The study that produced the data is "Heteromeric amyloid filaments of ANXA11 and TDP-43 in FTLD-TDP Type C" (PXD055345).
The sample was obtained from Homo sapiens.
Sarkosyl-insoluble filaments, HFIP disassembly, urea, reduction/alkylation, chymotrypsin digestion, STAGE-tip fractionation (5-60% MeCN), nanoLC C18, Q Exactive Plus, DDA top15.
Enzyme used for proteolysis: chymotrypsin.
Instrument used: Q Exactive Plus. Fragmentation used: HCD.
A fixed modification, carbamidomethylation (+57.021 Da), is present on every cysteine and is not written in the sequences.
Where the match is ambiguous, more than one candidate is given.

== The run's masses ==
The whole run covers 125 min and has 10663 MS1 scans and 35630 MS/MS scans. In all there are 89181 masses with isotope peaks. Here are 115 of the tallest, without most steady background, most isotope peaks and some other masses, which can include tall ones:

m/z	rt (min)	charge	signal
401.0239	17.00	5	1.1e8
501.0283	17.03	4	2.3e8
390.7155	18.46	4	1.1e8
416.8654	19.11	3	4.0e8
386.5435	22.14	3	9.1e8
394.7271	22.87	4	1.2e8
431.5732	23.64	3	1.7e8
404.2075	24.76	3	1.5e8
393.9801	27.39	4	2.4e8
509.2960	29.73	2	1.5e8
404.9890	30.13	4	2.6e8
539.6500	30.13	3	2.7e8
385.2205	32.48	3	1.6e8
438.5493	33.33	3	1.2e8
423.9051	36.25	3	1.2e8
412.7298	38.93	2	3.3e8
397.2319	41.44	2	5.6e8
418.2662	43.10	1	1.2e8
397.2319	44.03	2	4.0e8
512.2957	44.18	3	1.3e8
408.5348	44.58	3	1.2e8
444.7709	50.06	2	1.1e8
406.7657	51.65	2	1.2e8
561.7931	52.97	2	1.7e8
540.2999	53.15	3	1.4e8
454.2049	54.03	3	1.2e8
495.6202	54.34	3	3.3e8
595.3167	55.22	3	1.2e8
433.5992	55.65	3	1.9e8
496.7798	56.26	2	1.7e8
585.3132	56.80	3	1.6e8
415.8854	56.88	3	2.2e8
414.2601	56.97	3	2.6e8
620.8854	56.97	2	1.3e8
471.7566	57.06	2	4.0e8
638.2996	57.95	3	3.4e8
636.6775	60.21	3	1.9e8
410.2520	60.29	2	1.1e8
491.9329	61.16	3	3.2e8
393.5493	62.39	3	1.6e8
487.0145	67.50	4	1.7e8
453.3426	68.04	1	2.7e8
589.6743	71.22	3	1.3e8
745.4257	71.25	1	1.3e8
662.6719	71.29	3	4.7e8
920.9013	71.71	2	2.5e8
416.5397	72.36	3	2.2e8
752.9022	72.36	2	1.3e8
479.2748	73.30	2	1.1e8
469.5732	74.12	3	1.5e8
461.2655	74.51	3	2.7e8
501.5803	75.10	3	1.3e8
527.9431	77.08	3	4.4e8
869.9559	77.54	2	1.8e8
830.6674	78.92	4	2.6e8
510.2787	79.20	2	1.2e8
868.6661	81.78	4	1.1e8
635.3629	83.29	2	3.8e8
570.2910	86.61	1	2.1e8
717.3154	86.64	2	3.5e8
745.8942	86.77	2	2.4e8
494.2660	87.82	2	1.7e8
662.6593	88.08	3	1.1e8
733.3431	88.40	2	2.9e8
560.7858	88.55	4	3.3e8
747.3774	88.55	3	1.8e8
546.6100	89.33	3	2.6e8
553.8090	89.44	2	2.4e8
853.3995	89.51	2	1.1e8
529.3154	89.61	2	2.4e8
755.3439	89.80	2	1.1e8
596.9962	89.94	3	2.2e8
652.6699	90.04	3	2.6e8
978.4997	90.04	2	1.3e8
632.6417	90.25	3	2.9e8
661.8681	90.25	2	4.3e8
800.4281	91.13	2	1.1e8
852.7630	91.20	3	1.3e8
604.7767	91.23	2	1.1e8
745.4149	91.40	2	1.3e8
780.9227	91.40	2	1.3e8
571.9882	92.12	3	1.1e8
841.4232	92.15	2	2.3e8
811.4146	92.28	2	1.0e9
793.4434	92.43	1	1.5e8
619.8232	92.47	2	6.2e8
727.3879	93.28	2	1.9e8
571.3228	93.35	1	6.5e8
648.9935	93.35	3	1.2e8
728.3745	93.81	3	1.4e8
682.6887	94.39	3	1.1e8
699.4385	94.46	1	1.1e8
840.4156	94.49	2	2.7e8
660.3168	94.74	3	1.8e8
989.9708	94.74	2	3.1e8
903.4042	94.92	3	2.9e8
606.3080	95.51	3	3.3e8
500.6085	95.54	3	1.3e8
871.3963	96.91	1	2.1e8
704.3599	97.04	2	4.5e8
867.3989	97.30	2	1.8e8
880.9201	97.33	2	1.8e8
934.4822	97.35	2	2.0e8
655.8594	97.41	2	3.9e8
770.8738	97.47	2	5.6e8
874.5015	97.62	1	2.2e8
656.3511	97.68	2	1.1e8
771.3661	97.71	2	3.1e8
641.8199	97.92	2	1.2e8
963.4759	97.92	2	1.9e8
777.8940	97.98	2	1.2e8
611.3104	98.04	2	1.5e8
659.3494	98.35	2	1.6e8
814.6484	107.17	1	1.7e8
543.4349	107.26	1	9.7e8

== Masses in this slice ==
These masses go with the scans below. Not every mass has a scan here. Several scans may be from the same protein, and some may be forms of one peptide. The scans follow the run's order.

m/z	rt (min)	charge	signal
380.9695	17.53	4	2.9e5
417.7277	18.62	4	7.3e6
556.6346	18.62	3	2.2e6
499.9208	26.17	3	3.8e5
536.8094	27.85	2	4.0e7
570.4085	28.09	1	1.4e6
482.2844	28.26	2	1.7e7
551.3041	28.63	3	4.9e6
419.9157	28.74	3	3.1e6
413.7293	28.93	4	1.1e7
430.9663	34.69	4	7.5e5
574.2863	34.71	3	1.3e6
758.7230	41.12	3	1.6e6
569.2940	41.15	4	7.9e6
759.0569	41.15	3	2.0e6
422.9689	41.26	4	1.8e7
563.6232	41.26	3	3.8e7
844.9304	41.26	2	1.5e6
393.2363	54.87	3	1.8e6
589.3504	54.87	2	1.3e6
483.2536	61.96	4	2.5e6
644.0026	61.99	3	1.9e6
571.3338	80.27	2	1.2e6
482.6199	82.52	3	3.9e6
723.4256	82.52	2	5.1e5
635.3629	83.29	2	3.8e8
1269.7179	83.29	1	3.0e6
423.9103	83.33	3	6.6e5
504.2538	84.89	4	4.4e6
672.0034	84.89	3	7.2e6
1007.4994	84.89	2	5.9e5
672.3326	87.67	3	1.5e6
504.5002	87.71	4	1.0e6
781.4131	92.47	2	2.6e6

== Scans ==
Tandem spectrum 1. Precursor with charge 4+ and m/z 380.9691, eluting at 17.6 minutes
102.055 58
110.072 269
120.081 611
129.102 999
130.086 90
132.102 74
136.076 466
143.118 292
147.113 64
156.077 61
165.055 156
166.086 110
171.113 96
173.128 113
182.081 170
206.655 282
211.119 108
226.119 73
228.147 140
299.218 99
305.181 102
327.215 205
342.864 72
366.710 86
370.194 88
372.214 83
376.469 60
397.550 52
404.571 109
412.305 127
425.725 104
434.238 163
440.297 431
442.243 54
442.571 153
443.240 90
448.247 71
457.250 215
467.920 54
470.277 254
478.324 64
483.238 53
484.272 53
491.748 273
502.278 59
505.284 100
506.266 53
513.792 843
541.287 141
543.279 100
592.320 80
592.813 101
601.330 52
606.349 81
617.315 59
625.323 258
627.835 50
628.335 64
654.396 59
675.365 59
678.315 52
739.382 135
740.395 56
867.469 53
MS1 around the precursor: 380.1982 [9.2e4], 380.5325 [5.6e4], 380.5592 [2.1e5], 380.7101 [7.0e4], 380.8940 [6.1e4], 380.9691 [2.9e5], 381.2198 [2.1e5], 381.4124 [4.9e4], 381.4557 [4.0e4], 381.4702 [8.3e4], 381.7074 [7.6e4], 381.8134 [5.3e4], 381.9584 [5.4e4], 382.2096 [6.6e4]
Marked peaks: y1 = 147.11; y3 = 305.18; y6 = 739.38; y6^2 = 370.19; y7 = 867.47; y7^2 = 434.24; y8^2 = 491.75; y9^2 = 541.29; b2 = 228.15; b3 = 327.22; b4 = 440.30; b6 = 654.40; y1-H2O = 129.10; y1-NH3 = 130.09; y7-NH3^2 = 425.73; y8-NH3^2 = 483.24; b2-NH3 = 211.12; a3 = 299.22; a4 = 412.31; prec-H2O^4 = 376.47; immonium Y = 136.08
Interpretation: ARVIVDKYRDGTK (0.99)
From: 2',3'-cyclic-nucleotide 3'-phosphodiesterase (CNP, P09543)

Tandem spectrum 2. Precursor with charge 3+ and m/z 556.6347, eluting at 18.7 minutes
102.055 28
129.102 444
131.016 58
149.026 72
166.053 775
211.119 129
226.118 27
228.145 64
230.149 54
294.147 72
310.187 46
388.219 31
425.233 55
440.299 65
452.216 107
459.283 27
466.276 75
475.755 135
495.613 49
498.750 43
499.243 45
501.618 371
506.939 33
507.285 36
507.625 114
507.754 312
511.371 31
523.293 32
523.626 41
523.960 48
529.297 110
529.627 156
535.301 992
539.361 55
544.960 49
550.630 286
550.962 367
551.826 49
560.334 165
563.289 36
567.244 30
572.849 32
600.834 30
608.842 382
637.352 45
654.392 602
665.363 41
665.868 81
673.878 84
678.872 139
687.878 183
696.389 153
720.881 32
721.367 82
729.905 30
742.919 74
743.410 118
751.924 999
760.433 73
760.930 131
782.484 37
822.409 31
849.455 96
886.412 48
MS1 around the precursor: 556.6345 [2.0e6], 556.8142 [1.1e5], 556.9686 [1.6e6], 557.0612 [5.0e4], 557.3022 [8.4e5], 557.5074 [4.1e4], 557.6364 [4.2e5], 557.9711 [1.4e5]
Relative to scan 1, the neutral mass is about 147.03 Da heavier. Recurring here: that scan's b2, b4 and b6. Moved by the same mass, divided by the ion's charge: scan 1's y1 to 294.15 (y2 here), y3 to 452.22 (y4 here), y6 to 886.41 (y7 here), y7^2 to 507.75 (y8^2 here).
Marked peaks: y1 = 166.05; y2 = 294.15; y4 = 452.22; y5 = 567.24; y7 = 886.41; y8^2 = 507.75; y12^2 = 720.88; b2 = 228.15; b4 = 440.30; b5 = 539.36; b6 = 654.39; b7 = 782.48; b10^2 = 608.84; b11^2 = 637.35; b12^2 = 687.88; b13^2 = 751.92; y1-CH4SO = 102.06; y2-CH4SO = 230.15; y4-CH4SO = 388.22; y7-CH4SO = 822.41; y8-CH4SO^2 = 475.76; y8-H2O^2 = 498.75; y8-NH3^2 = 499.24; b2-NH3 = 211.12; b3-NH3 = 310.19; b12-H2O^2 = 678.87; b13-H2O^2 = 742.92; b13-NH3^2 = 743.41; a5 = 511.37; prec-CH4SO^3 = 535.30; prec-H2O^3 = 550.63; prec-NH3^3 = 550.96; internal-DKYR = 563.29
Interpretation: ARVIVDKYRDGTKM(+15.99) (0.99)
From: 2',3'-cyclic-nucleotide 3'-phosphodiesterase (CNP, P09543)

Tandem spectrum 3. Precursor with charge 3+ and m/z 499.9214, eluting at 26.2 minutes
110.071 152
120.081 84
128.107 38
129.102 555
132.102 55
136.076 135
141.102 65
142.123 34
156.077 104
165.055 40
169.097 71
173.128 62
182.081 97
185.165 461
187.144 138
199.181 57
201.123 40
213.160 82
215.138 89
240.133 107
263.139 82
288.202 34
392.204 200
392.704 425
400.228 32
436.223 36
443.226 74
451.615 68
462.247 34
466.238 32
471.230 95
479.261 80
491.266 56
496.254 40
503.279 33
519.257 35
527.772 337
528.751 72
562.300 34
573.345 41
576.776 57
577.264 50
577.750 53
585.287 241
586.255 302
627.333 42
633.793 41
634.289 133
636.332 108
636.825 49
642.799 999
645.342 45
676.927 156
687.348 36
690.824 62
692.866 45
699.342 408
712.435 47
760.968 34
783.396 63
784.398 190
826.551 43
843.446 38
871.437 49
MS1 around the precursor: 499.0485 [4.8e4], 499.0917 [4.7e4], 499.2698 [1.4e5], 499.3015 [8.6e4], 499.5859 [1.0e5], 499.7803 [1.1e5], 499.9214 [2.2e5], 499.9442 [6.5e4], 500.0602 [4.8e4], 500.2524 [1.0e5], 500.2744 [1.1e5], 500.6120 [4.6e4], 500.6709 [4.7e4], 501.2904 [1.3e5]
Marked peaks: y1 = 132.10; y2 = 288.20; y4 = 573.35; y8^2 = 527.77; y9^2 = 585.29; y10^2 = 642.80; y11^2 = 699.34; b2 = 213.16; y8-NH3^2 = 519.26; y9-NH3^2 = 576.78; y10-H2O^2 = 633.79; y10-NH3^2 = 634.29; y11-NH3^2 = 690.82; a2 = 185.17; immonium H = 110.07
Interpretation: VLDDTNHERERL at M+1 (0.99)
From: 2',3'-cyclic-nucleotide 3'-phosphodiesterase (CNP, P09543)

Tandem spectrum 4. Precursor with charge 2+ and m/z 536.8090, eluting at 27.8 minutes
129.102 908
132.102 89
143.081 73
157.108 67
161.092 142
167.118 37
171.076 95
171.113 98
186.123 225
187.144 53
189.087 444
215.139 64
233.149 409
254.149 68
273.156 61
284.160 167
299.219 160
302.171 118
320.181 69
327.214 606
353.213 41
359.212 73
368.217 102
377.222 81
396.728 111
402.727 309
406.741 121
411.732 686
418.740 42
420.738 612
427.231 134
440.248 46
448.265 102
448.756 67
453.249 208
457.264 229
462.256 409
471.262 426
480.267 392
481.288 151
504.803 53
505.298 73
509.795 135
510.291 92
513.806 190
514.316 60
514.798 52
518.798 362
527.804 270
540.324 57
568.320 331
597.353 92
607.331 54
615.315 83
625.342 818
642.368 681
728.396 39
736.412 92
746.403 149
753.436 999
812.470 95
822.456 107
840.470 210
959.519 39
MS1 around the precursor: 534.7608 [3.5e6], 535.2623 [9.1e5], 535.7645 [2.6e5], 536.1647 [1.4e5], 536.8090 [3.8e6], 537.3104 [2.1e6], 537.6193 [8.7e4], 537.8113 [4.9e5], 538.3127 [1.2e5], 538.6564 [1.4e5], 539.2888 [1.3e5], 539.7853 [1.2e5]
Marked peaks: y1 = 132.10; y2 = 233.15; y3 = 320.18; y5 = 505.30; y8 = 746.40; b3 = 327.21; b5 = 481.29; b6 = 568.32; b7 = 625.34; b8 = 753.44; b8^2 = 377.22; b9 = 840.47; b9^2 = 420.74; b10^2 = 471.26; y2-H2O = 215.14; y3-H2O = 302.17; y8-H2O = 728.40; b7-H2O = 607.33; b8-NH3 = 736.41; b8-H2O^2 = 368.22; b9-H2O = 822.46; b9-H2O^2 = 411.73; b10-H2O^2 = 462.26; a3 = 299.22; a6 = 540.32; a9 = 812.47; prec-H2O^2 = 527.80; internal-ST-CO = 161.09; internal-ST-H2O = 171.08; internal-GL = 171.11; internal-GK = 186.12; internal-ST = 189.09; internal-SGK = 273.16; internal-PGSGK = 427.23
Interpretation: RGLPGSGKSTL (0.99)
From: 2',3'-cyclic-nucleotide 3'-phosphodiesterase (CNP, P09543)

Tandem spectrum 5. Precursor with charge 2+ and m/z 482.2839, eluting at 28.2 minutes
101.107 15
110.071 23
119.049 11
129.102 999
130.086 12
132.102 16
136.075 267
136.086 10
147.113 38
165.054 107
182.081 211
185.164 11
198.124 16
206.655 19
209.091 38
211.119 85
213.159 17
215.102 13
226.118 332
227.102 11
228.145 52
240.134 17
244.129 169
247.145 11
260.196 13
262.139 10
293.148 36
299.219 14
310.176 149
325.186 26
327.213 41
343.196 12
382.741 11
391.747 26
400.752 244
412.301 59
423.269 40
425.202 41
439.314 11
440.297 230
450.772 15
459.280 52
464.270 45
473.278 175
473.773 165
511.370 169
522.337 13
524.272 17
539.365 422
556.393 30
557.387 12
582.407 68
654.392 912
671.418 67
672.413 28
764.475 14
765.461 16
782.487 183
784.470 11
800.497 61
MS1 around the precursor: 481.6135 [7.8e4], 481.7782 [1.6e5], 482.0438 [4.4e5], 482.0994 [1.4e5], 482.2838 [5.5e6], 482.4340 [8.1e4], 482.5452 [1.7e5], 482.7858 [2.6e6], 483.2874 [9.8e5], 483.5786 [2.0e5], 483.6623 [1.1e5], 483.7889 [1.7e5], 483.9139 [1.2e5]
Against scan 1, this peptide measures about 557.29 Da lighter. The peaks in common include that scan's b2, b3, b4 and b6. Moved by the same mass: that scan's y7 to 310.18 (y2 here).
Marked peaks: y1 = 182.08; y2 = 310.18; y3 = 425.20; y4 = 524.27; b2 = 228.15; b3 = 327.21; b4 = 440.30; b5 = 539.37; b6 = 654.39; b7 = 782.49; b7^2 = 391.75; y2-NH3 = 293.15; b2-NH3 = 211.12; b4-NH3 = 423.27; b5-NH3 = 522.34; b7-H2O = 764.48; b7-NH3 = 765.46; b7-H2O^2 = 382.74; a3 = 299.22; a4 = 412.30; a5 = 511.37; prec-H2O^2 = 473.28; prec-NH3^2 = 473.77; internal-VI-CO = 185.16; internal-VI = 213.16; internal-VD = 215.10; internal-DK = 244.13; internal-VDK = 343.20; immonium K = 101.11; immonium Y = 136.08
Interpretation: ARVIVDKY (0.99)
From: 2',3'-cyclic-nucleotide 3'-phosphodiesterase (CNP, P09543)

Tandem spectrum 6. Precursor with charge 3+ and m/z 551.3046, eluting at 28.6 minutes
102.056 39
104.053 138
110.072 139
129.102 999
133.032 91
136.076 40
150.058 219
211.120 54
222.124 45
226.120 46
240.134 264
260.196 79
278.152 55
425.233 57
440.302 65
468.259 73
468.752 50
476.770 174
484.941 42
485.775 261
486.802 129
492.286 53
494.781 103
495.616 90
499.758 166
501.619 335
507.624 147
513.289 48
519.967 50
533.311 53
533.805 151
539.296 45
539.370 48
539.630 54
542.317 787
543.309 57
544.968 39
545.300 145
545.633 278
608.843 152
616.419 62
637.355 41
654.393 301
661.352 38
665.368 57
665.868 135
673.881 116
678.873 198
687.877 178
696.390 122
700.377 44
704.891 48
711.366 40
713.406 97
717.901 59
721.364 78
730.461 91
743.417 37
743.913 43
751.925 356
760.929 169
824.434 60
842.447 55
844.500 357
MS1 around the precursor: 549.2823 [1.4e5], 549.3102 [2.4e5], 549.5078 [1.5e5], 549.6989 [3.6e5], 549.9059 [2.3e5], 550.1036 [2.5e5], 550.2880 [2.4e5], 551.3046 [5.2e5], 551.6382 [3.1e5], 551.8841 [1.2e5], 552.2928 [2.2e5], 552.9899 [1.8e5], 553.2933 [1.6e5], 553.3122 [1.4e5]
Relative to scan 2, this peptide measures about 15.99 Da lighter. The peaks in common include that scan's b4, b5, b6, b10^2, b11^2, b12^2 and b13^2. Shifted by that mass, divided by the ion's charge: scan 2's y1 to 150.06, y2 to 278.15, y8^2 to 499.76.
Marked peaks: y1 = 150.06; y2 = 278.15; y8^2 = 499.76; b4 = 440.30; b5 = 539.37; b6 = 654.39; b10^2 = 608.84; b11^2 = 637.36; b12^2 = 687.88; b13^2 = 751.93; b2-NH3 = 211.12; b12-H2O^2 = 678.87; b13-NH3^2 = 743.42; prec-H2O^3 = 545.30; prec-NH3^3 = 545.63; immonium M = 104.05; immonium Y = 136.08; b13-NH3^2 iso1 = 743.91
Interpretation: ARVIVDKYRDGTKM (0.99)
From: 2',3'-cyclic-nucleotide 3'-phosphodiesterase (CNP, P09543)

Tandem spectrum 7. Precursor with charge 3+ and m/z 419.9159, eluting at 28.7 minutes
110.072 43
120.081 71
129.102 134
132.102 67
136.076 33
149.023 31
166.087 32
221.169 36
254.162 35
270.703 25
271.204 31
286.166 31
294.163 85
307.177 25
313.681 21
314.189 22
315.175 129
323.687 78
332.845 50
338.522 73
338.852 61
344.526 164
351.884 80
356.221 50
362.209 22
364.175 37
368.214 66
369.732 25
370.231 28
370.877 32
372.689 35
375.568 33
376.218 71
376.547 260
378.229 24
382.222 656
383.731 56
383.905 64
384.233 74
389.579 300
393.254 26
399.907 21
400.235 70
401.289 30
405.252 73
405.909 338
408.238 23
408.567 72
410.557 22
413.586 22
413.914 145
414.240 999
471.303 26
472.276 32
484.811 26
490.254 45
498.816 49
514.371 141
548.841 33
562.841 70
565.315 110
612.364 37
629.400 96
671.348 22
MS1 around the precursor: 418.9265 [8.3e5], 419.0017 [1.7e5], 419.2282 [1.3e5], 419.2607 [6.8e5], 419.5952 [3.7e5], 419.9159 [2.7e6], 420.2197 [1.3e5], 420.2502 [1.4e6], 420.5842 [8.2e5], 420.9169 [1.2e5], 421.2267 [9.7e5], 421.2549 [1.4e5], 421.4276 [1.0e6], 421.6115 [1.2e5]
Marked peaks: y1 = 132.10; y3 = 401.29; y4 = 514.37; y5 = 629.40; y6^2 = 393.25; y7^2 = 471.30; b4^2 = 315.18; b5^2 = 372.69; b5-NH3^2 = 364.18; prec-H2O^3 = 413.91; prec-NH3^3 = 414.24
Interpretation: CRRRDIRIL (0.99)
From: 2',3'-cyclic-nucleotide 3'-phosphodiesterase (CNP, P09543)

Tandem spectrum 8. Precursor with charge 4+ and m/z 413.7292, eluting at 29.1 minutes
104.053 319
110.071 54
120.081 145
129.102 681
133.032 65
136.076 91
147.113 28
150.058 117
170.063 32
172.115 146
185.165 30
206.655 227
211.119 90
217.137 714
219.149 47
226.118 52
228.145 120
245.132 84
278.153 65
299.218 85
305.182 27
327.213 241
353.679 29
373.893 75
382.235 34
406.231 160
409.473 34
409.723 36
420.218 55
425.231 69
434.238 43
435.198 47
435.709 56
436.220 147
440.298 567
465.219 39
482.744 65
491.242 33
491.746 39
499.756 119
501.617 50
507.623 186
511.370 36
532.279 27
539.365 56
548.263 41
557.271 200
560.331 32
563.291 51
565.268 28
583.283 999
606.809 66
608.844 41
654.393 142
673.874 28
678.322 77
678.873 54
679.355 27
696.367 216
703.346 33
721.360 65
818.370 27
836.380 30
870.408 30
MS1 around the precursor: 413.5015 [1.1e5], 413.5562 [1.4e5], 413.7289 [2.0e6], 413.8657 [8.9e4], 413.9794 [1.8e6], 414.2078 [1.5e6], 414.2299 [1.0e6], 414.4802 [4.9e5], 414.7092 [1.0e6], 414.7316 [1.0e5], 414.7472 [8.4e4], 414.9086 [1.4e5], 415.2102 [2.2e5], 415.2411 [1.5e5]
The same neutral mass as scan 6, at another charge. The peaks in common include scan 6's b4, b5, b6, b10^2, y1, y2 and y8^2.
Marked peaks: y1 = 150.06; y2 = 278.15; y4 = 436.22; y7 = 870.41; y7^2 = 435.71; y8^2 = 499.76; y9^2 = 557.27; y10^2 = 606.81; b2 = 228.15; b3 = 327.21; b4 = 440.30; b5 = 539.37; b6 = 654.39; b10^2 = 608.84; b10^3 = 406.23; b13^3 = 501.62; y8-NH3^2 = 491.24; y9-H2O^2 = 548.26; b2-NH3 = 211.12; b12-H2O^2 = 678.87; b12-NH3^2 = 679.36; a3 = 299.22; a5 = 511.37; prec-NH3^4 = 409.47; internal-YRD = 435.20; internal-DKYR = 563.29; immonium M = 104.05; immonium Y = 136.08; prec-NH3^4 iso1 = 409.72; y8-NH3^2 iso1 = 491.75
Interpretation: ARVIVDKYRDGTKM (0.99)
From: 2',3'-cyclic-nucleotide 3'-phosphodiesterase (CNP, P09543)

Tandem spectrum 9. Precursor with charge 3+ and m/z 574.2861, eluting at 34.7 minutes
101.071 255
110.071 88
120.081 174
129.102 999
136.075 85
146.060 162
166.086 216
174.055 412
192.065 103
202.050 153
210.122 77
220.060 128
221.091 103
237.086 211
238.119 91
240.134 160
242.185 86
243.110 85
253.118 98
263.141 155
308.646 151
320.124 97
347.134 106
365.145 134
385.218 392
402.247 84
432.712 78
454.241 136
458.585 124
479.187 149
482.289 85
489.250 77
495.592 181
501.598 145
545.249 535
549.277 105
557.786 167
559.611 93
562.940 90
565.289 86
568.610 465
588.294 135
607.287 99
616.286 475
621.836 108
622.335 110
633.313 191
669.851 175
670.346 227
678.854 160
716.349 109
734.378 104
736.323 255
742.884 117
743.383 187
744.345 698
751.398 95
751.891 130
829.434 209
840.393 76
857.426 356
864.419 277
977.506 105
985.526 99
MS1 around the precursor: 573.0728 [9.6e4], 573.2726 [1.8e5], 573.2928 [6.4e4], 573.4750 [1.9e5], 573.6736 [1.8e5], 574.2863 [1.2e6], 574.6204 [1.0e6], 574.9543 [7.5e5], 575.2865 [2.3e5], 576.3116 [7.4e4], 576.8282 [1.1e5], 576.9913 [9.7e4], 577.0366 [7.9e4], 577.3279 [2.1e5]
Marked peaks: y1 = 237.09; y2 = 365.15; y3 = 479.19; y4 = 607.29; y5 = 736.32; y6 = 864.42; y6^2 = 432.71; y7 = 977.51; y7^2 = 489.25; b3 = 385.22; b4 = 545.25; b5 = 616.29; b5^2 = 308.65; b6 = 744.35; b7 = 857.43; b8 = 985.53; b9^2 = 557.79; b10^2 = 621.84; b11^2 = 678.85; b12^2 = 742.88; y2-H2O = 347.13; b9-NH3^2 = 549.28; b11-H2O^2 = 669.85; b11-NH3^2 = 670.35; b12-NH3^2 = 734.38; a5 = 588.29; a6 = 716.35; a7 = 829.43; prec-NH3^3 = 568.61; internal-LK = 242.19; internal-NQ = 243.11; immonium Q = 101.07; b10^2 iso1 = 622.34; b12^2 iso1 = 743.38
Interpretation: RLDCAQLKEKNQW(+31.99) (0.90)
From: 2',3'-cyclic-nucleotide 3'-phosphodiesterase (CNP, P09543)

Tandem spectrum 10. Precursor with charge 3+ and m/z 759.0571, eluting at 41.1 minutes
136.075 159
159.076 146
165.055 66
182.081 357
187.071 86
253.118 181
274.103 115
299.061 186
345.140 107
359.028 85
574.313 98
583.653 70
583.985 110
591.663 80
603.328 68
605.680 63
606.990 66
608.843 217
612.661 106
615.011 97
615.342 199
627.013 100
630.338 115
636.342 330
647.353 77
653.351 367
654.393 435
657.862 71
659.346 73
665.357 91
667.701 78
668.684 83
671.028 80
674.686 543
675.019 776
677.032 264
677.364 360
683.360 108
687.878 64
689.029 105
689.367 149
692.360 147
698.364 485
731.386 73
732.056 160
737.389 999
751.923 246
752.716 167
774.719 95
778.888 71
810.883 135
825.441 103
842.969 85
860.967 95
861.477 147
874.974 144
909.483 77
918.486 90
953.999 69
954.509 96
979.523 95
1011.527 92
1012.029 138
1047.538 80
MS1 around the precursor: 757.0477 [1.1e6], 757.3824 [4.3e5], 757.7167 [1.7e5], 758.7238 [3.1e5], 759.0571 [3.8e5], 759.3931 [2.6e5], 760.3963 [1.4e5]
Marked peaks: y1 = 182.08; y2 = 253.12; y14^2 = 810.88; b6 = 654.39; b10^2 = 608.84; b12^2 = 687.88; b13^2 = 751.92; b14^2 = 825.44; b15^2 = 874.97; b16^2 = 918.49; b17^2 = 954.00; b18^2 = 1011.53; y14-CH4SO^2 = 778.89; b16-H2O^2 = 909.48; prec-CH4SO^3 = 737.39; prec-H2O^3 = 752.72; internal-DGT = 274.10; internal-SADA = 345.14; immonium Y = 136.08; b17^2 iso1 = 954.51; b18^2 iso1 = 1012.03
Interpretation: ARVIVDKYRDGTKM(+15.99)VSADAY at M+1 (0.99)
From: 2',3'-cyclic-nucleotide 3'-phosphodiesterase (CNP, P09543)

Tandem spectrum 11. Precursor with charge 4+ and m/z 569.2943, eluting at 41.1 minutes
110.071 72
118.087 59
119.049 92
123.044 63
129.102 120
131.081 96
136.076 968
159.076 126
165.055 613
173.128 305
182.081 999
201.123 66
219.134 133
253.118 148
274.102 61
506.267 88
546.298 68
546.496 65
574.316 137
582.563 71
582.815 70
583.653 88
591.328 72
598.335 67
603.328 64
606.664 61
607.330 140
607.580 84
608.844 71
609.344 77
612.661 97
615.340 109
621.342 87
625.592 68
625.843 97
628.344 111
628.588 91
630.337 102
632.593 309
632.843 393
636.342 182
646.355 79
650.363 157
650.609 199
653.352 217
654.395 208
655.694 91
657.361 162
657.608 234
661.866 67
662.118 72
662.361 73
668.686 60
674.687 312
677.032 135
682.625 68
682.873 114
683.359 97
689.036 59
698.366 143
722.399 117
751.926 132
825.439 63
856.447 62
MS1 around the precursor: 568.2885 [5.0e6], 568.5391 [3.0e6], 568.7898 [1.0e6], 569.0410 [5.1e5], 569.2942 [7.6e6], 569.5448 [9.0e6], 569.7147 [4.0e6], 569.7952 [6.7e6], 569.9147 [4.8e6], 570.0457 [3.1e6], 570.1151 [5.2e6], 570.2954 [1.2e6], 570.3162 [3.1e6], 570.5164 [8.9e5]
Compared with scan 2, this peptide measures about 606.27 Da heavier. The peaks in common include that scan's b6, b10^2 and b13^2.
Marked peaks: y1 = 182.08; y2 = 253.12; b6 = 654.40; b10^2 = 608.84; b13^2 = 751.93; b14^2 = 825.44; b15^3 = 583.65; b16^3 = 612.66; b17^3 = 636.34; b18^3 = 674.69; b19^3 = 698.37; b11-H2O^2 = 628.34; internal-DGT = 274.10; immonium Y = 136.08; b10^2 iso1 = 609.34
Interpretation: ARVIVDKYRDGTKM(+15.99)VSADAY (0.90)
From: 2',3'-cyclic-nucleotide 3'-phosphodiesterase (CNP, P09543)

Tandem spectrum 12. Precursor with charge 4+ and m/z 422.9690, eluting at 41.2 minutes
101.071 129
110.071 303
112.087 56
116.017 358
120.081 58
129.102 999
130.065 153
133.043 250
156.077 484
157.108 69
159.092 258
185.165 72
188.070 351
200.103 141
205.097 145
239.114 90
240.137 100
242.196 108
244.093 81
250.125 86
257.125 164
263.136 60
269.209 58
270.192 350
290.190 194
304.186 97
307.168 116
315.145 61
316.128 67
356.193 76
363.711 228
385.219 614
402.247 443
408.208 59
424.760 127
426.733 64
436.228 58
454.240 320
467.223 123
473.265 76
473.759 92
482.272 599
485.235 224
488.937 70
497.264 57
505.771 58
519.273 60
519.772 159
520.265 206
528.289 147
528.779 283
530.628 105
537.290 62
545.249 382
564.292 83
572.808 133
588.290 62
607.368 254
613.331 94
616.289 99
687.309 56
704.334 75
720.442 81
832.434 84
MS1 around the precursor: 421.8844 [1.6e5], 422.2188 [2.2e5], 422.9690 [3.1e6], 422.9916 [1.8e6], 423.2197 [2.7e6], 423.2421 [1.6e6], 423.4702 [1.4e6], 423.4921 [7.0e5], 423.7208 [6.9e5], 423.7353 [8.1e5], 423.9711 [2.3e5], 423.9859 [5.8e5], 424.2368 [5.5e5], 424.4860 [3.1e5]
Against scan 9, the neutral mass is about 31.99 Da lighter. Recurring here: that scan's b3, b4 and b5. Shifted by that mass, divided by the ion's charge: that scan's y1 to 205.10, y5 to 704.33, y6 to 832.43, y7^2 to 473.27.
Marked peaks: y1 = 205.10; y5 = 704.33; y6 = 832.43; y7^2 = 473.27; y8^2 = 537.29; y9^2 = 572.81; b2 = 270.19; b3 = 385.22; b4 = 545.25; b5 = 616.29; y2-H2O = 315.15; y2-NH3 = 316.13; y5-NH3 = 687.31; y6-NH3^2 = 408.21; y8-H2O^2 = 528.29; y8-NH3^2 = 528.78; y9-NH3^2 = 564.29; a2 = 242.20; a5 = 588.29; immonium Q = 101.07; immonium R-NH3 = 112.09; immonium C(cam) = 133.04; immonium W = 159.09
Interpretation: RLDCAQLKEKNQW (0.99)
From: 2',3'-cyclic-nucleotide 3'-phosphodiesterase (CNP, P09543)

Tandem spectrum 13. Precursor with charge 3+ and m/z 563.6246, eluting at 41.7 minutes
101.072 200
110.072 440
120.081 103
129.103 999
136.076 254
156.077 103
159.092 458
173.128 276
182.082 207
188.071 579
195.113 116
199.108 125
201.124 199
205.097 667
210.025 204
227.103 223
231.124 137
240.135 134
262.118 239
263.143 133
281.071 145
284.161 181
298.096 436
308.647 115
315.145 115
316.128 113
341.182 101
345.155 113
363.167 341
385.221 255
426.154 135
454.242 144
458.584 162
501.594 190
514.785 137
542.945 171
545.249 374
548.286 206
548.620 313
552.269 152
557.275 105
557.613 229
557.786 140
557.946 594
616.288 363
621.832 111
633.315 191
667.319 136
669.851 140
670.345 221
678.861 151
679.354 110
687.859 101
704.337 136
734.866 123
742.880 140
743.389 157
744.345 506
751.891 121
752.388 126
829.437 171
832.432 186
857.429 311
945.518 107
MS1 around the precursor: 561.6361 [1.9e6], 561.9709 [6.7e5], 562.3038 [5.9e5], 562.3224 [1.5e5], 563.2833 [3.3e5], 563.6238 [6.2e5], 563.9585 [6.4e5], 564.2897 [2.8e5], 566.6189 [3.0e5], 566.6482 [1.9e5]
The same neutral mass as scan 12, at another charge. The peaks in common include that scan's b3, b4, b5, y1, y5 and y6.
Marked peaks: y1 = 205.10; y5 = 704.34; y6 = 832.43; y7 = 945.52; b3 = 385.22; b4 = 545.25; b5 = 616.29; b5^2 = 308.65; b6 = 744.35; b7 = 857.43; b9^2 = 557.79; b10^2 = 621.83; b11^2 = 678.86; b12^2 = 742.88; y2-H2O = 315.15; y2-NH3 = 316.13; b11-H2O^2 = 669.85; b11-NH3^2 = 670.35; a7 = 829.44; prec-H2O^3 = 557.61; prec-NH3^3 = 557.95; immonium Q = 101.07; immonium W = 159.09
Interpretation: RLDCAQLKEKNQW (0.99)
From: 2',3'-cyclic-nucleotide 3'-phosphodiesterase (CNP, P09543)

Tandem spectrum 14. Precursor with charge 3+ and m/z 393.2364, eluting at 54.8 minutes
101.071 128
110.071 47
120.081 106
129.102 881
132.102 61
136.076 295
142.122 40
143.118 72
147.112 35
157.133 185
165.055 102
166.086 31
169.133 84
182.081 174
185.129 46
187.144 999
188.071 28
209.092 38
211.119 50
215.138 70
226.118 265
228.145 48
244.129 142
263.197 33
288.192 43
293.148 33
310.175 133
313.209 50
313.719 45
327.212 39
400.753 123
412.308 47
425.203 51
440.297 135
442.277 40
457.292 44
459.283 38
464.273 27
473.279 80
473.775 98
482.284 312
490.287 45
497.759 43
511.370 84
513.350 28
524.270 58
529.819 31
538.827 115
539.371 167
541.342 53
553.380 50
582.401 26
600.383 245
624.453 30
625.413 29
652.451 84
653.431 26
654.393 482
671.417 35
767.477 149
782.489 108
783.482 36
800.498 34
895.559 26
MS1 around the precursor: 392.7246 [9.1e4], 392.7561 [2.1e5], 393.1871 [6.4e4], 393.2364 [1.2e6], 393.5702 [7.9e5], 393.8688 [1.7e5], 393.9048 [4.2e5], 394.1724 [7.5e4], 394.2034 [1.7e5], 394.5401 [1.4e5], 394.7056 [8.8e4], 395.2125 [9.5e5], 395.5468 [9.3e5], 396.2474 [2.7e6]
Compared with scan 5, this peptide measures about 214.13 Da heavier. Shared peaks include scan 5's y1, y2, y3 and y4. Moved by the same mass: scan 5's b2 to 442.28 (b4 here), b3 to 541.34 (b5 here).
Marked peaks: y1 = 182.08; y2 = 310.18; y3 = 425.20; y4 = 524.27; y8^2 = 482.28; y9^2 = 538.83; b2 = 215.14; b4 = 442.28; b5 = 541.34; y2-NH3 = 293.15; y8-H2O^2 = 473.28; y8-NH3^2 = 473.78; y9-H2O^2 = 529.82; a2 = 187.14; a5 = 513.35; internal-ARV = 327.21; internal-LARV = 440.30; immonium Y = 136.08
Interpretation: TLARVIVDKY (0.99)
From: 2',3'-cyclic-nucleotide 3'-phosphodiesterase (CNP, P09543)

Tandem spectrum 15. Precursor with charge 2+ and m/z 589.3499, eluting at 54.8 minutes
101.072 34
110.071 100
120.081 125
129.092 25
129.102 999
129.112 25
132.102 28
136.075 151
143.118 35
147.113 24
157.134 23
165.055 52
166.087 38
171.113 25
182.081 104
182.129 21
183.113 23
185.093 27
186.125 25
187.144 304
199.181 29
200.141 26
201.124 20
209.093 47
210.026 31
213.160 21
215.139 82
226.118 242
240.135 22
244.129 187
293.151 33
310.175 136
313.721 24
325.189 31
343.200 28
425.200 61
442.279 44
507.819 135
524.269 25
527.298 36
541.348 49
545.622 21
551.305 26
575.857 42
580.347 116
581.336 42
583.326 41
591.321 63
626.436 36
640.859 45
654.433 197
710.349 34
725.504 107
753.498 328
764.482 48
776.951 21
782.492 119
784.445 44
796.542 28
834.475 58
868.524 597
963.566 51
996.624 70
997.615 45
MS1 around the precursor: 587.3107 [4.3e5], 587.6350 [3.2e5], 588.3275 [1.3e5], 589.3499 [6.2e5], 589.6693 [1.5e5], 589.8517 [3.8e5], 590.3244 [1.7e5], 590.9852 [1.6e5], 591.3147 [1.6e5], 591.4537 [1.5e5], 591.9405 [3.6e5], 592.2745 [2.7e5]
The same neutral mass as scan 14, at another charge and at about the same time. Recurring here: scan 14's b2, b4, b5, y1, y2, y3 and y4.
Marked peaks: y1 = 182.08; y2 = 310.18; y3 = 425.20; y4 = 524.27; y8 = 963.57; b2 = 215.14; b4 = 442.28; b5 = 541.35; b6 = 654.43; b7 = 753.50; b8 = 868.52; b9 = 996.62; y2-NH3 = 293.15; a2 = 187.14; a6 = 626.44; a7 = 725.50; prec-H2O^2 = 580.35; internal-VI = 213.16; internal-DK = 244.13; internal-VDK = 343.20; immonium R = 129.11; immonium Y = 136.08
Interpretation: TLARVIVDKY (0.99)
From: 2',3'-cyclic-nucleotide 3'-phosphodiesterase (CNP, P09543)

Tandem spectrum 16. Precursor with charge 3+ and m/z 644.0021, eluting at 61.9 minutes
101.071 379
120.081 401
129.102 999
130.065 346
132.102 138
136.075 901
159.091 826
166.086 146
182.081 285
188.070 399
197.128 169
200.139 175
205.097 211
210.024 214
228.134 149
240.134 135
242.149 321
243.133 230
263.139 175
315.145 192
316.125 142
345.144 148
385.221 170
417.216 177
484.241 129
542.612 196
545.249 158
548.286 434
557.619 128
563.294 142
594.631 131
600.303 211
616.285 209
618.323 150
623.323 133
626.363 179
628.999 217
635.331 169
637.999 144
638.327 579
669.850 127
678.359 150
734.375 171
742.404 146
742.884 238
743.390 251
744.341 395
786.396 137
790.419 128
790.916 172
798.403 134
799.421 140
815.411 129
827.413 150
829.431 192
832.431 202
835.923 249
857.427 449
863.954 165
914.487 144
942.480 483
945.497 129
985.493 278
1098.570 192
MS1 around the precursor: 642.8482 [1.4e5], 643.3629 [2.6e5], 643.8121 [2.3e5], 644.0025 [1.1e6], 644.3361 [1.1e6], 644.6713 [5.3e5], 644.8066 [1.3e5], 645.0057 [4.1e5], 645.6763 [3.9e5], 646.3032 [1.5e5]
Relative to scan 13, this peptide measures about 241.13 Da heavier. Recurring here: that scan's b3, b4, b5, b6, b7 and b12^2.
Marked peaks: y1 = 132.10; b3 = 385.22; b4 = 545.25; b5 = 616.29; b6 = 744.34; b7 = 857.43; b12^2 = 742.88; b13^2 = 835.92; y2-H2O = 242.15; y2-NH3 = 243.13; b11-H2O^2 = 669.85; b12-NH3^2 = 734.38; b13-NH3^2 = 827.41; a7 = 829.43; prec-H2O^3 = 638.00; prec-NH3^3 = 638.33; immonium Q = 101.07; immonium W = 159.09; b12^2 iso1 = 743.39
Interpretation: RLDCAQLKEKNQWQL (0.99)
From: 2',3'-cyclic-nucleotide 3'-phosphodiesterase (CNP, P09543)

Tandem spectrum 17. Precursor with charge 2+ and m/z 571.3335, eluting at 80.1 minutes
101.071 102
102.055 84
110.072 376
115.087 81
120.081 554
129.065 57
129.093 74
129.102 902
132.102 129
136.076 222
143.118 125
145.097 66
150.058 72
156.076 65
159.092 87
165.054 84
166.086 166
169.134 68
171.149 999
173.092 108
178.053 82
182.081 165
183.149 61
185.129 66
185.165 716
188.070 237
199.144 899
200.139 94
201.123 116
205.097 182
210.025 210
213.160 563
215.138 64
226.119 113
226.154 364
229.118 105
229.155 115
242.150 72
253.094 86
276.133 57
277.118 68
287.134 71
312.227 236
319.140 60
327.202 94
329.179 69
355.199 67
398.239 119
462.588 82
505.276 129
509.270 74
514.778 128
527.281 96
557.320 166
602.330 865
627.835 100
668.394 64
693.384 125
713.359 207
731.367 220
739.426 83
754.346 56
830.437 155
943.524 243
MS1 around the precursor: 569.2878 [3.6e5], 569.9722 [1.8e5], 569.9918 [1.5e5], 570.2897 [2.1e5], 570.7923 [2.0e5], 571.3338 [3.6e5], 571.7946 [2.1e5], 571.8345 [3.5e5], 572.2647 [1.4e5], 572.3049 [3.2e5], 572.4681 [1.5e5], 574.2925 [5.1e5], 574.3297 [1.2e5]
Marked peaks: y1 = 205.10; y2 = 276.13; y4 = 505.28; y5 = 602.33; y6 = 731.37; y7 = 830.44; y8 = 943.52; b2 = 199.14; b3 = 312.23; y6-H2O = 713.36; a2 = 171.15; internal-PKT = 327.20; internal-EPK = 355.20; internal-PKTA = 398.24; immonium E = 102.06; immonium W = 159.09
Interpretation: VVLVEPKTAW (0.99)
From: 2',3'-cyclic-nucleotide 3'-phosphodiesterase (CNP, P09543)

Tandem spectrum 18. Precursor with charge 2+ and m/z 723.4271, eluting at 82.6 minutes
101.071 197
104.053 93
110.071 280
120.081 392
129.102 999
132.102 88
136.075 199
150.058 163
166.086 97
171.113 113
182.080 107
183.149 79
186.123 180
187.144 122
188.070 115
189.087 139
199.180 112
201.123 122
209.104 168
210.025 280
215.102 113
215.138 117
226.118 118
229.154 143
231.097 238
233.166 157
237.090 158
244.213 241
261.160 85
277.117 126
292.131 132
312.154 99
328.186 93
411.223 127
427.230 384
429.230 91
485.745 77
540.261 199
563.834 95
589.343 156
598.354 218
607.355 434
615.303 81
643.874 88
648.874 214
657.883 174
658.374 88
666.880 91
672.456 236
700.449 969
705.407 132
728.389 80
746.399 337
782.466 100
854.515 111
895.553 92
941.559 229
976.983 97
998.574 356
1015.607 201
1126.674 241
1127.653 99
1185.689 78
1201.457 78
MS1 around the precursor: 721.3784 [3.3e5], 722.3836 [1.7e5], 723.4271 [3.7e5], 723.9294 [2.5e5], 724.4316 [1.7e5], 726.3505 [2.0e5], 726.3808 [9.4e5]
Compared with scan 4, the neutral mass is about 373.24 Da heavier. Recurring here: scan 4's y1 and y8. Moved by the same mass: scan 4's b3 to 700.45 (b6 here), b5 to 854.52 (b8 here), b6 to 941.56 (b9 here), b7 to 998.57 (b10 here), b8 to 1126.67 (b11 here).
Marked peaks: y1 = 132.10; y8 = 746.40; y12 = 1185.69; b2 = 261.16; b6 = 700.45; b8 = 854.52; b9 = 941.56; b10 = 998.57; b11 = 1126.67; b11^2 = 563.83; b12^2 = 607.36; b13^2 = 657.88; y2-H2O = 215.14; y8-H2O = 728.39; b12-H2O^2 = 598.35; b13-H2O^2 = 648.87; a2 = 233.17; a6 = 672.46; internal-PGSGK = 427.23; immonium F = 120.08
Interpretation: FILRGLPGSGKSTL (0.99)
From: 2',3'-cyclic-nucleotide 3'-phosphodiesterase (CNP, P09543)

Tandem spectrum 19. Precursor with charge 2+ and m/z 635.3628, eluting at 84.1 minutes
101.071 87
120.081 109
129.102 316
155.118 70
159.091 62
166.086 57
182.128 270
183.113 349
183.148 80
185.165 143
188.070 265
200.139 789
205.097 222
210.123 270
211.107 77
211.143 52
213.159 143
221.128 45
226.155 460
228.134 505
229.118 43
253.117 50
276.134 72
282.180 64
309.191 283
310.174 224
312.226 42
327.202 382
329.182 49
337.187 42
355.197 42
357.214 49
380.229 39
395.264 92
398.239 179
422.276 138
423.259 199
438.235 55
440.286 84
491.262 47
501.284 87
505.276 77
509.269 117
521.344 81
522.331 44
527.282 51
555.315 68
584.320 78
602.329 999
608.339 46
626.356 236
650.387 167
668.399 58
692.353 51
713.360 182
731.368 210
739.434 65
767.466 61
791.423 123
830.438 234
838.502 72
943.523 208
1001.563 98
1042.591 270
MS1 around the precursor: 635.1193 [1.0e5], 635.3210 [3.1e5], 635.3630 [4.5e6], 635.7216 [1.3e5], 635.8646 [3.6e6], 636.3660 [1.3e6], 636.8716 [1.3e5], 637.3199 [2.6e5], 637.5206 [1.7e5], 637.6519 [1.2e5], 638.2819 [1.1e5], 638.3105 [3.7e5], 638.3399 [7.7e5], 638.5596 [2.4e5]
Against scan 17, this peptide measures about 128.06 Da heavier. The peaks in common include that scan's y1, y2, y4, y5, y6, y7 and y8. Moved by the same mass: scan 17's b2 to 327.20 (b3 here), b3 to 440.29 (b4 here).
Marked peaks: y1 = 205.10; y2 = 276.13; y4 = 505.28; y5 = 602.33; y6 = 731.37; y7 = 830.44; y8 = 943.52; y9 = 1042.59; b2 = 228.13; b3 = 327.20; b4 = 440.29; b6 = 668.40; y5-H2O = 584.32; y6-H2O = 713.36; b2-H2O = 210.12; b2-NH3 = 211.11; b3-H2O = 309.19; b3-NH3 = 310.17; b4-H2O = 422.28; b4-NH3 = 423.26; b5-H2O = 521.34; b5-NH3 = 522.33; b6-H2O = 650.39; a1 = 101.07; a2 = 200.14; prec-H2O^2 = 626.36; internal-VL-CO = 185.17; internal-VL = 213.16; internal-PK = 226.16; internal-VE = 229.12; internal-VVL = 312.23; internal-EPK-H2O = 337.19; internal-EPK = 355.20; internal-PKTA = 398.24; immonium W = 159.09
Interpretation: QVVLVEPKTAW (0.99)
From: 2',3'-cyclic-nucleotide 3'-phosphodiesterase (CNP, P09543)

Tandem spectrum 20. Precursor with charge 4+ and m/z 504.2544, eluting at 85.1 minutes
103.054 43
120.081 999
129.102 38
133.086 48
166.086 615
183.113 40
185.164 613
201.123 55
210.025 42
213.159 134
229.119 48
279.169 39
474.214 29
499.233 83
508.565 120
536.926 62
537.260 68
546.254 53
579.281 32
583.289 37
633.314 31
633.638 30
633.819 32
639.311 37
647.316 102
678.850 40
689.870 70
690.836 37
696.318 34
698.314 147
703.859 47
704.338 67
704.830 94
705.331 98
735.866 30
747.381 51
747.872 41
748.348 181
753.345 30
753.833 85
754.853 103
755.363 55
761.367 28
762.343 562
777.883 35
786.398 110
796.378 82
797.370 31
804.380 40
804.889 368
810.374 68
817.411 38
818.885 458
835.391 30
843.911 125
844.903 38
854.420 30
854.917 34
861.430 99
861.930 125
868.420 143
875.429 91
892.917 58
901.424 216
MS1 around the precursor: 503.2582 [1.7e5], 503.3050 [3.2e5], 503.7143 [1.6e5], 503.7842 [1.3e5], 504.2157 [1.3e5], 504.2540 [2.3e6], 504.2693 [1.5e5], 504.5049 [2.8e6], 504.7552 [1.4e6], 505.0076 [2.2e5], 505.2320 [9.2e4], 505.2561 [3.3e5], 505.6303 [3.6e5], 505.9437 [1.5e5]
Marked peaks: y1 = 166.09; y2 = 279.17; y10^2 = 678.85; y12^2 = 786.40; y13^2 = 843.91; y14^2 = 901.42; b2 = 213.16; b14^2 = 868.42; b14^3 = 579.28; y12-NH3^2 = 777.88; y13-NH3^2 = 835.39; y14-NH3^2 = 892.92; a2 = 185.16; internal-LD-CO = 201.12; internal-LD = 229.12; immonium F = 120.08
Interpretation: VLDDTNHERERLEQLF (0.99)
From: 2',3'-cyclic-nucleotide 3'-phosphodiesterase (CNP, P09543)

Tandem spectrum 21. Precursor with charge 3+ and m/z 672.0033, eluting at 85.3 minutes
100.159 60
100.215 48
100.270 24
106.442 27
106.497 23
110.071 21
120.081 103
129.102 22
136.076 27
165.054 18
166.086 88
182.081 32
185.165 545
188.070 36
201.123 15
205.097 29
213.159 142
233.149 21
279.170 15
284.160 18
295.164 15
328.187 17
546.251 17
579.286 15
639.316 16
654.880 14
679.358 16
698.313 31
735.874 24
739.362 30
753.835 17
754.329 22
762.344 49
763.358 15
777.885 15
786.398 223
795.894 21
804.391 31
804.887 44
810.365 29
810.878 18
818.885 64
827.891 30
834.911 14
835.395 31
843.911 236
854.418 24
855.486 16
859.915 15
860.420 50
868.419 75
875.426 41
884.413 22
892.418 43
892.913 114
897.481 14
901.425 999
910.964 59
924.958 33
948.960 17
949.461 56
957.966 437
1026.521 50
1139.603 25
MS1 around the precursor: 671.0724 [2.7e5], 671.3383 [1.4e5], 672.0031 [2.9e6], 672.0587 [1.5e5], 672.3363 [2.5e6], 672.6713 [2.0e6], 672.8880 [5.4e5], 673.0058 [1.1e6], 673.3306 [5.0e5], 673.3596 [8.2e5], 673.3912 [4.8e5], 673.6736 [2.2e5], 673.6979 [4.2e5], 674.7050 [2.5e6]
Same neutral mass as scan 20, in a different charge state and at about the same time. Recurring here: scan 20's b2, b14^2, y1, y2, y12^2, y13^2 and y14^2.
Marked peaks: y1 = 166.09; y2 = 279.17; y11^2 = 735.87; y12^2 = 786.40; y13^2 = 843.91; y14^2 = 901.43; y15^2 = 957.97; b2 = 213.16; b3 = 328.19; b13^2 = 804.39; b14^2 = 868.42; b15^2 = 924.96; y12-NH3^2 = 777.89; y13-H2O^2 = 834.91; y13-NH3^2 = 835.40; y14-H2O^2 = 892.42; y14-NH3^2 = 892.91; y15-H2O^2 = 948.96; y15-NH3^2 = 949.46; a2 = 185.17; immonium H = 110.07; immonium F = 120.08; b13^2 iso1 = 804.89
Interpretation: VLDDTNHERERLEQLF (0.99)
From: 2',3'-cyclic-nucleotide 3'-phosphodiesterase (CNP, P09543)

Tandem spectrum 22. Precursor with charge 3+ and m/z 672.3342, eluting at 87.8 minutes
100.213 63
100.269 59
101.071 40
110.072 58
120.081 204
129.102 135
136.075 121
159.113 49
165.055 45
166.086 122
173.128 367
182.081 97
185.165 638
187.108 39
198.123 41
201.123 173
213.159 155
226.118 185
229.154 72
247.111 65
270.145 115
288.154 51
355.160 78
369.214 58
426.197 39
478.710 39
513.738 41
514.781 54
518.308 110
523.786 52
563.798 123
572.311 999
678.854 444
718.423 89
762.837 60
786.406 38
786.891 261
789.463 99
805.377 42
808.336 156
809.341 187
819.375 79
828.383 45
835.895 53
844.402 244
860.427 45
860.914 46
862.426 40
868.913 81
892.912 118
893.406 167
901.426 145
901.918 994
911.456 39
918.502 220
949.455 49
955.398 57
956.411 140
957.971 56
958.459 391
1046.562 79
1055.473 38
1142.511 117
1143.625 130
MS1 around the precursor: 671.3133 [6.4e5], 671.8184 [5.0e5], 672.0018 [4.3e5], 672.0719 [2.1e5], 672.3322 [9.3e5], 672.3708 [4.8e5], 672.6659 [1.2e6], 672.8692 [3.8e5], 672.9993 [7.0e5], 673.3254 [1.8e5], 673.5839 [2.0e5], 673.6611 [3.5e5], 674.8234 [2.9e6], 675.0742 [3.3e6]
Against scan 20, this peptide measures about 0.99 Da heavier. The peaks in common include scan 20's b2, y1 and y10^2. Moved by the same mass, divided by the ion's charge: that scan's b14^2 to 868.91, y12^2 to 786.89, y13^2 to 844.40, y14^2 to 901.92.
Marked peaks: y1 = 166.09; y10^2 = 678.85; y12^2 = 786.89; y13^2 = 844.40; y14^2 = 901.92; y15^2 = 958.46; b2 = 213.16; b14^2 = 868.91; y13-NH3^2 = 835.90; y14-H2O^2 = 892.91; y14-NH3^2 = 893.41; y15-H2O^2 = 949.46; a2 = 185.17; immonium Q = 101.07; immonium H = 110.07; immonium F = 120.08
Interpretation: VLDDTN(+0.98)HERERLEQLF (0.90)
From: 2',3'-cyclic-nucleotide 3'-phosphodiesterase (CNP, P09543)

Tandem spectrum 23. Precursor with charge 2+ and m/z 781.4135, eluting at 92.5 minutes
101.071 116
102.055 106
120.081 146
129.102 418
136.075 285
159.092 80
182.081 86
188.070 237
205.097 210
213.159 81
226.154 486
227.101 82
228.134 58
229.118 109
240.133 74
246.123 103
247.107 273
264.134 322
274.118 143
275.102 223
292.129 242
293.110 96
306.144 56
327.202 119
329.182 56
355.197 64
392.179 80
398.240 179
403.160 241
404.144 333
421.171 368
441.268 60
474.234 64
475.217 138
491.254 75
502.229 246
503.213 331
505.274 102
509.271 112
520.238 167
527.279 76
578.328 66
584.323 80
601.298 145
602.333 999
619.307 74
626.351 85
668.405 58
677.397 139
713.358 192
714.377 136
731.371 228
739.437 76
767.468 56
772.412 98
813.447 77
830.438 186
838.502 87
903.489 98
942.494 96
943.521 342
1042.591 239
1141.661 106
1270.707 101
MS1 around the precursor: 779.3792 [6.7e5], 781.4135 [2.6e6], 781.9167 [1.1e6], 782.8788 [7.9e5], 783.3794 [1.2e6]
Against scan 19, the neutral mass is about 292.10 Da heavier. The peaks in common include scan 19's y1, y4, y5, y6, y7, y8 and y9. Moved by the same mass: that scan's b2 to 520.24 (b4 here), b3 to 619.31 (b5 here).
Marked peaks: y1 = 205.10; y4 = 505.27; y5 = 602.33; y6 = 731.37; y7 = 830.44; y8 = 943.52; y9 = 1042.59; y10 = 1141.66; y11 = 1270.71; b2 = 292.13; b3 = 421.17; b4 = 520.24; b5 = 619.31; y5-H2O = 584.32; y6-H2O = 713.36; b2-H2O = 274.12; b2-NH3 = 275.10; b3-H2O = 403.16; b3-NH3 = 404.14; b4-H2O = 502.23; b4-NH3 = 503.21; b5-H2O = 601.30; b6-H2O = 714.38; b7-H2O = 813.45; b8-H2O = 942.49; a1 = 101.07; a2 = 264.13; prec-H2O^2 = 772.41; internal-VL = 213.16; internal-PK = 226.15; internal-EP = 227.10; internal-Q(+0.98)V = 229.12; internal-PKT = 327.20; internal-EPK = 355.20; internal-YQ(+0.98)V = 392.18; internal-PKTA = 398.24; internal-Q(+0.98)VVL = 441.27; immonium E = 102.06; immonium Y = 136.08; immonium W = 159.09
Interpretation: QYQ(+0.98)VVLVEPKTAW (0.98)
From: 2',3'-cyclic-nucleotide 3'-phosphodiesterase (CNP, P09543)

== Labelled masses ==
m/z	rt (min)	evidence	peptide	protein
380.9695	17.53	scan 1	ARVIVDKYRDGTK	CNP
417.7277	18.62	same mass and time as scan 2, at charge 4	ARVIVDKYRDGTKM(+15.99)	CNP
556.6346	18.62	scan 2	ARVIVDKYRDGTKM(+15.99)	CNP
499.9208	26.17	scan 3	VLDDTNHERERL at M+1	CNP
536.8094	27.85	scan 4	RGLPGSGKSTL	CNP
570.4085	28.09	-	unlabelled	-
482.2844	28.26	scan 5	ARVIVDKY	CNP
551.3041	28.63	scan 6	ARVIVDKYRDGTKM	CNP
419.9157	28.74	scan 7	CRRRDIRIL	CNP
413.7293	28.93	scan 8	ARVIVDKYRDGTKM	CNP
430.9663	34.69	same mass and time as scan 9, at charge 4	RLDCAQLKEKNQW(+31.99)	CNP
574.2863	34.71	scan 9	RLDCAQLKEKNQW(+31.99)	CNP
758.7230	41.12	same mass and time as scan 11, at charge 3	ARVIVDKYRDGTKM(+15.99)VSADAY	CNP
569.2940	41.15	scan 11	ARVIVDKYRDGTKM(+15.99)VSADAY	CNP
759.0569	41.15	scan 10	ARVIVDKYRDGTKM(+15.99)VSADAY at M+1	CNP
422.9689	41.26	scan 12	RLDCAQLKEKNQW	CNP
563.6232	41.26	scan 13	RLDCAQLKEKNQW	CNP
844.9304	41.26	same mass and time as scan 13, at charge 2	RLDCAQLKEKNQW	CNP
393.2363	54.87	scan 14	TLARVIVDKY	CNP
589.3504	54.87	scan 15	TLARVIVDKY	CNP
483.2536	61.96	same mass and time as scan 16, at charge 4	RLDCAQLKEKNQWQL	CNP
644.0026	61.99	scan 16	RLDCAQLKEKNQWQL	CNP
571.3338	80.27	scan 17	VVLVEPKTAW	CNP
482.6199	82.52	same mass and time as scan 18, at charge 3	FILRGLPGSGKSTL	CNP
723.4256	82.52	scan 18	FILRGLPGSGKSTL	CNP
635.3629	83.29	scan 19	QVVLVEPKTAW	CNP
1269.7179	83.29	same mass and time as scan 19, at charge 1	QVVLVEPKTAW	CNP
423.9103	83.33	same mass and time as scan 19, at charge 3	QVVLVEPKTAW	CNP
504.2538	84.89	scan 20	VLDDTNHERERLEQLF	CNP
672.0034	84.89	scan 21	VLDDTNHERERLEQLF	CNP
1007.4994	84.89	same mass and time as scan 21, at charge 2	VLDDTNHERERLEQLF	CNP
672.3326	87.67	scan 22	VLDDTN(+0.98)HERERLEQLF	CNP
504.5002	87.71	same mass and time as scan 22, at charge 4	VLDDTN(+0.98)HERERLEQLF	CNP
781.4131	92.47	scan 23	QYQ(+0.98)VVLVEPKTAW	CNP

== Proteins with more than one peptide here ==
- Scans 1, 2, 3, 4, 5, 6, 7, 8, 9, 10, 11, 12, 13, 14, 15, 16, 17, 18, 19, 20, 21, 22 and 23: 15 peptides of 2',3'-cyclic-nucleotide 3'-phosphodiesterase (CNP, P09543). These scans cover residues 53-86, 111-135 and 142-169 of its 421 residues.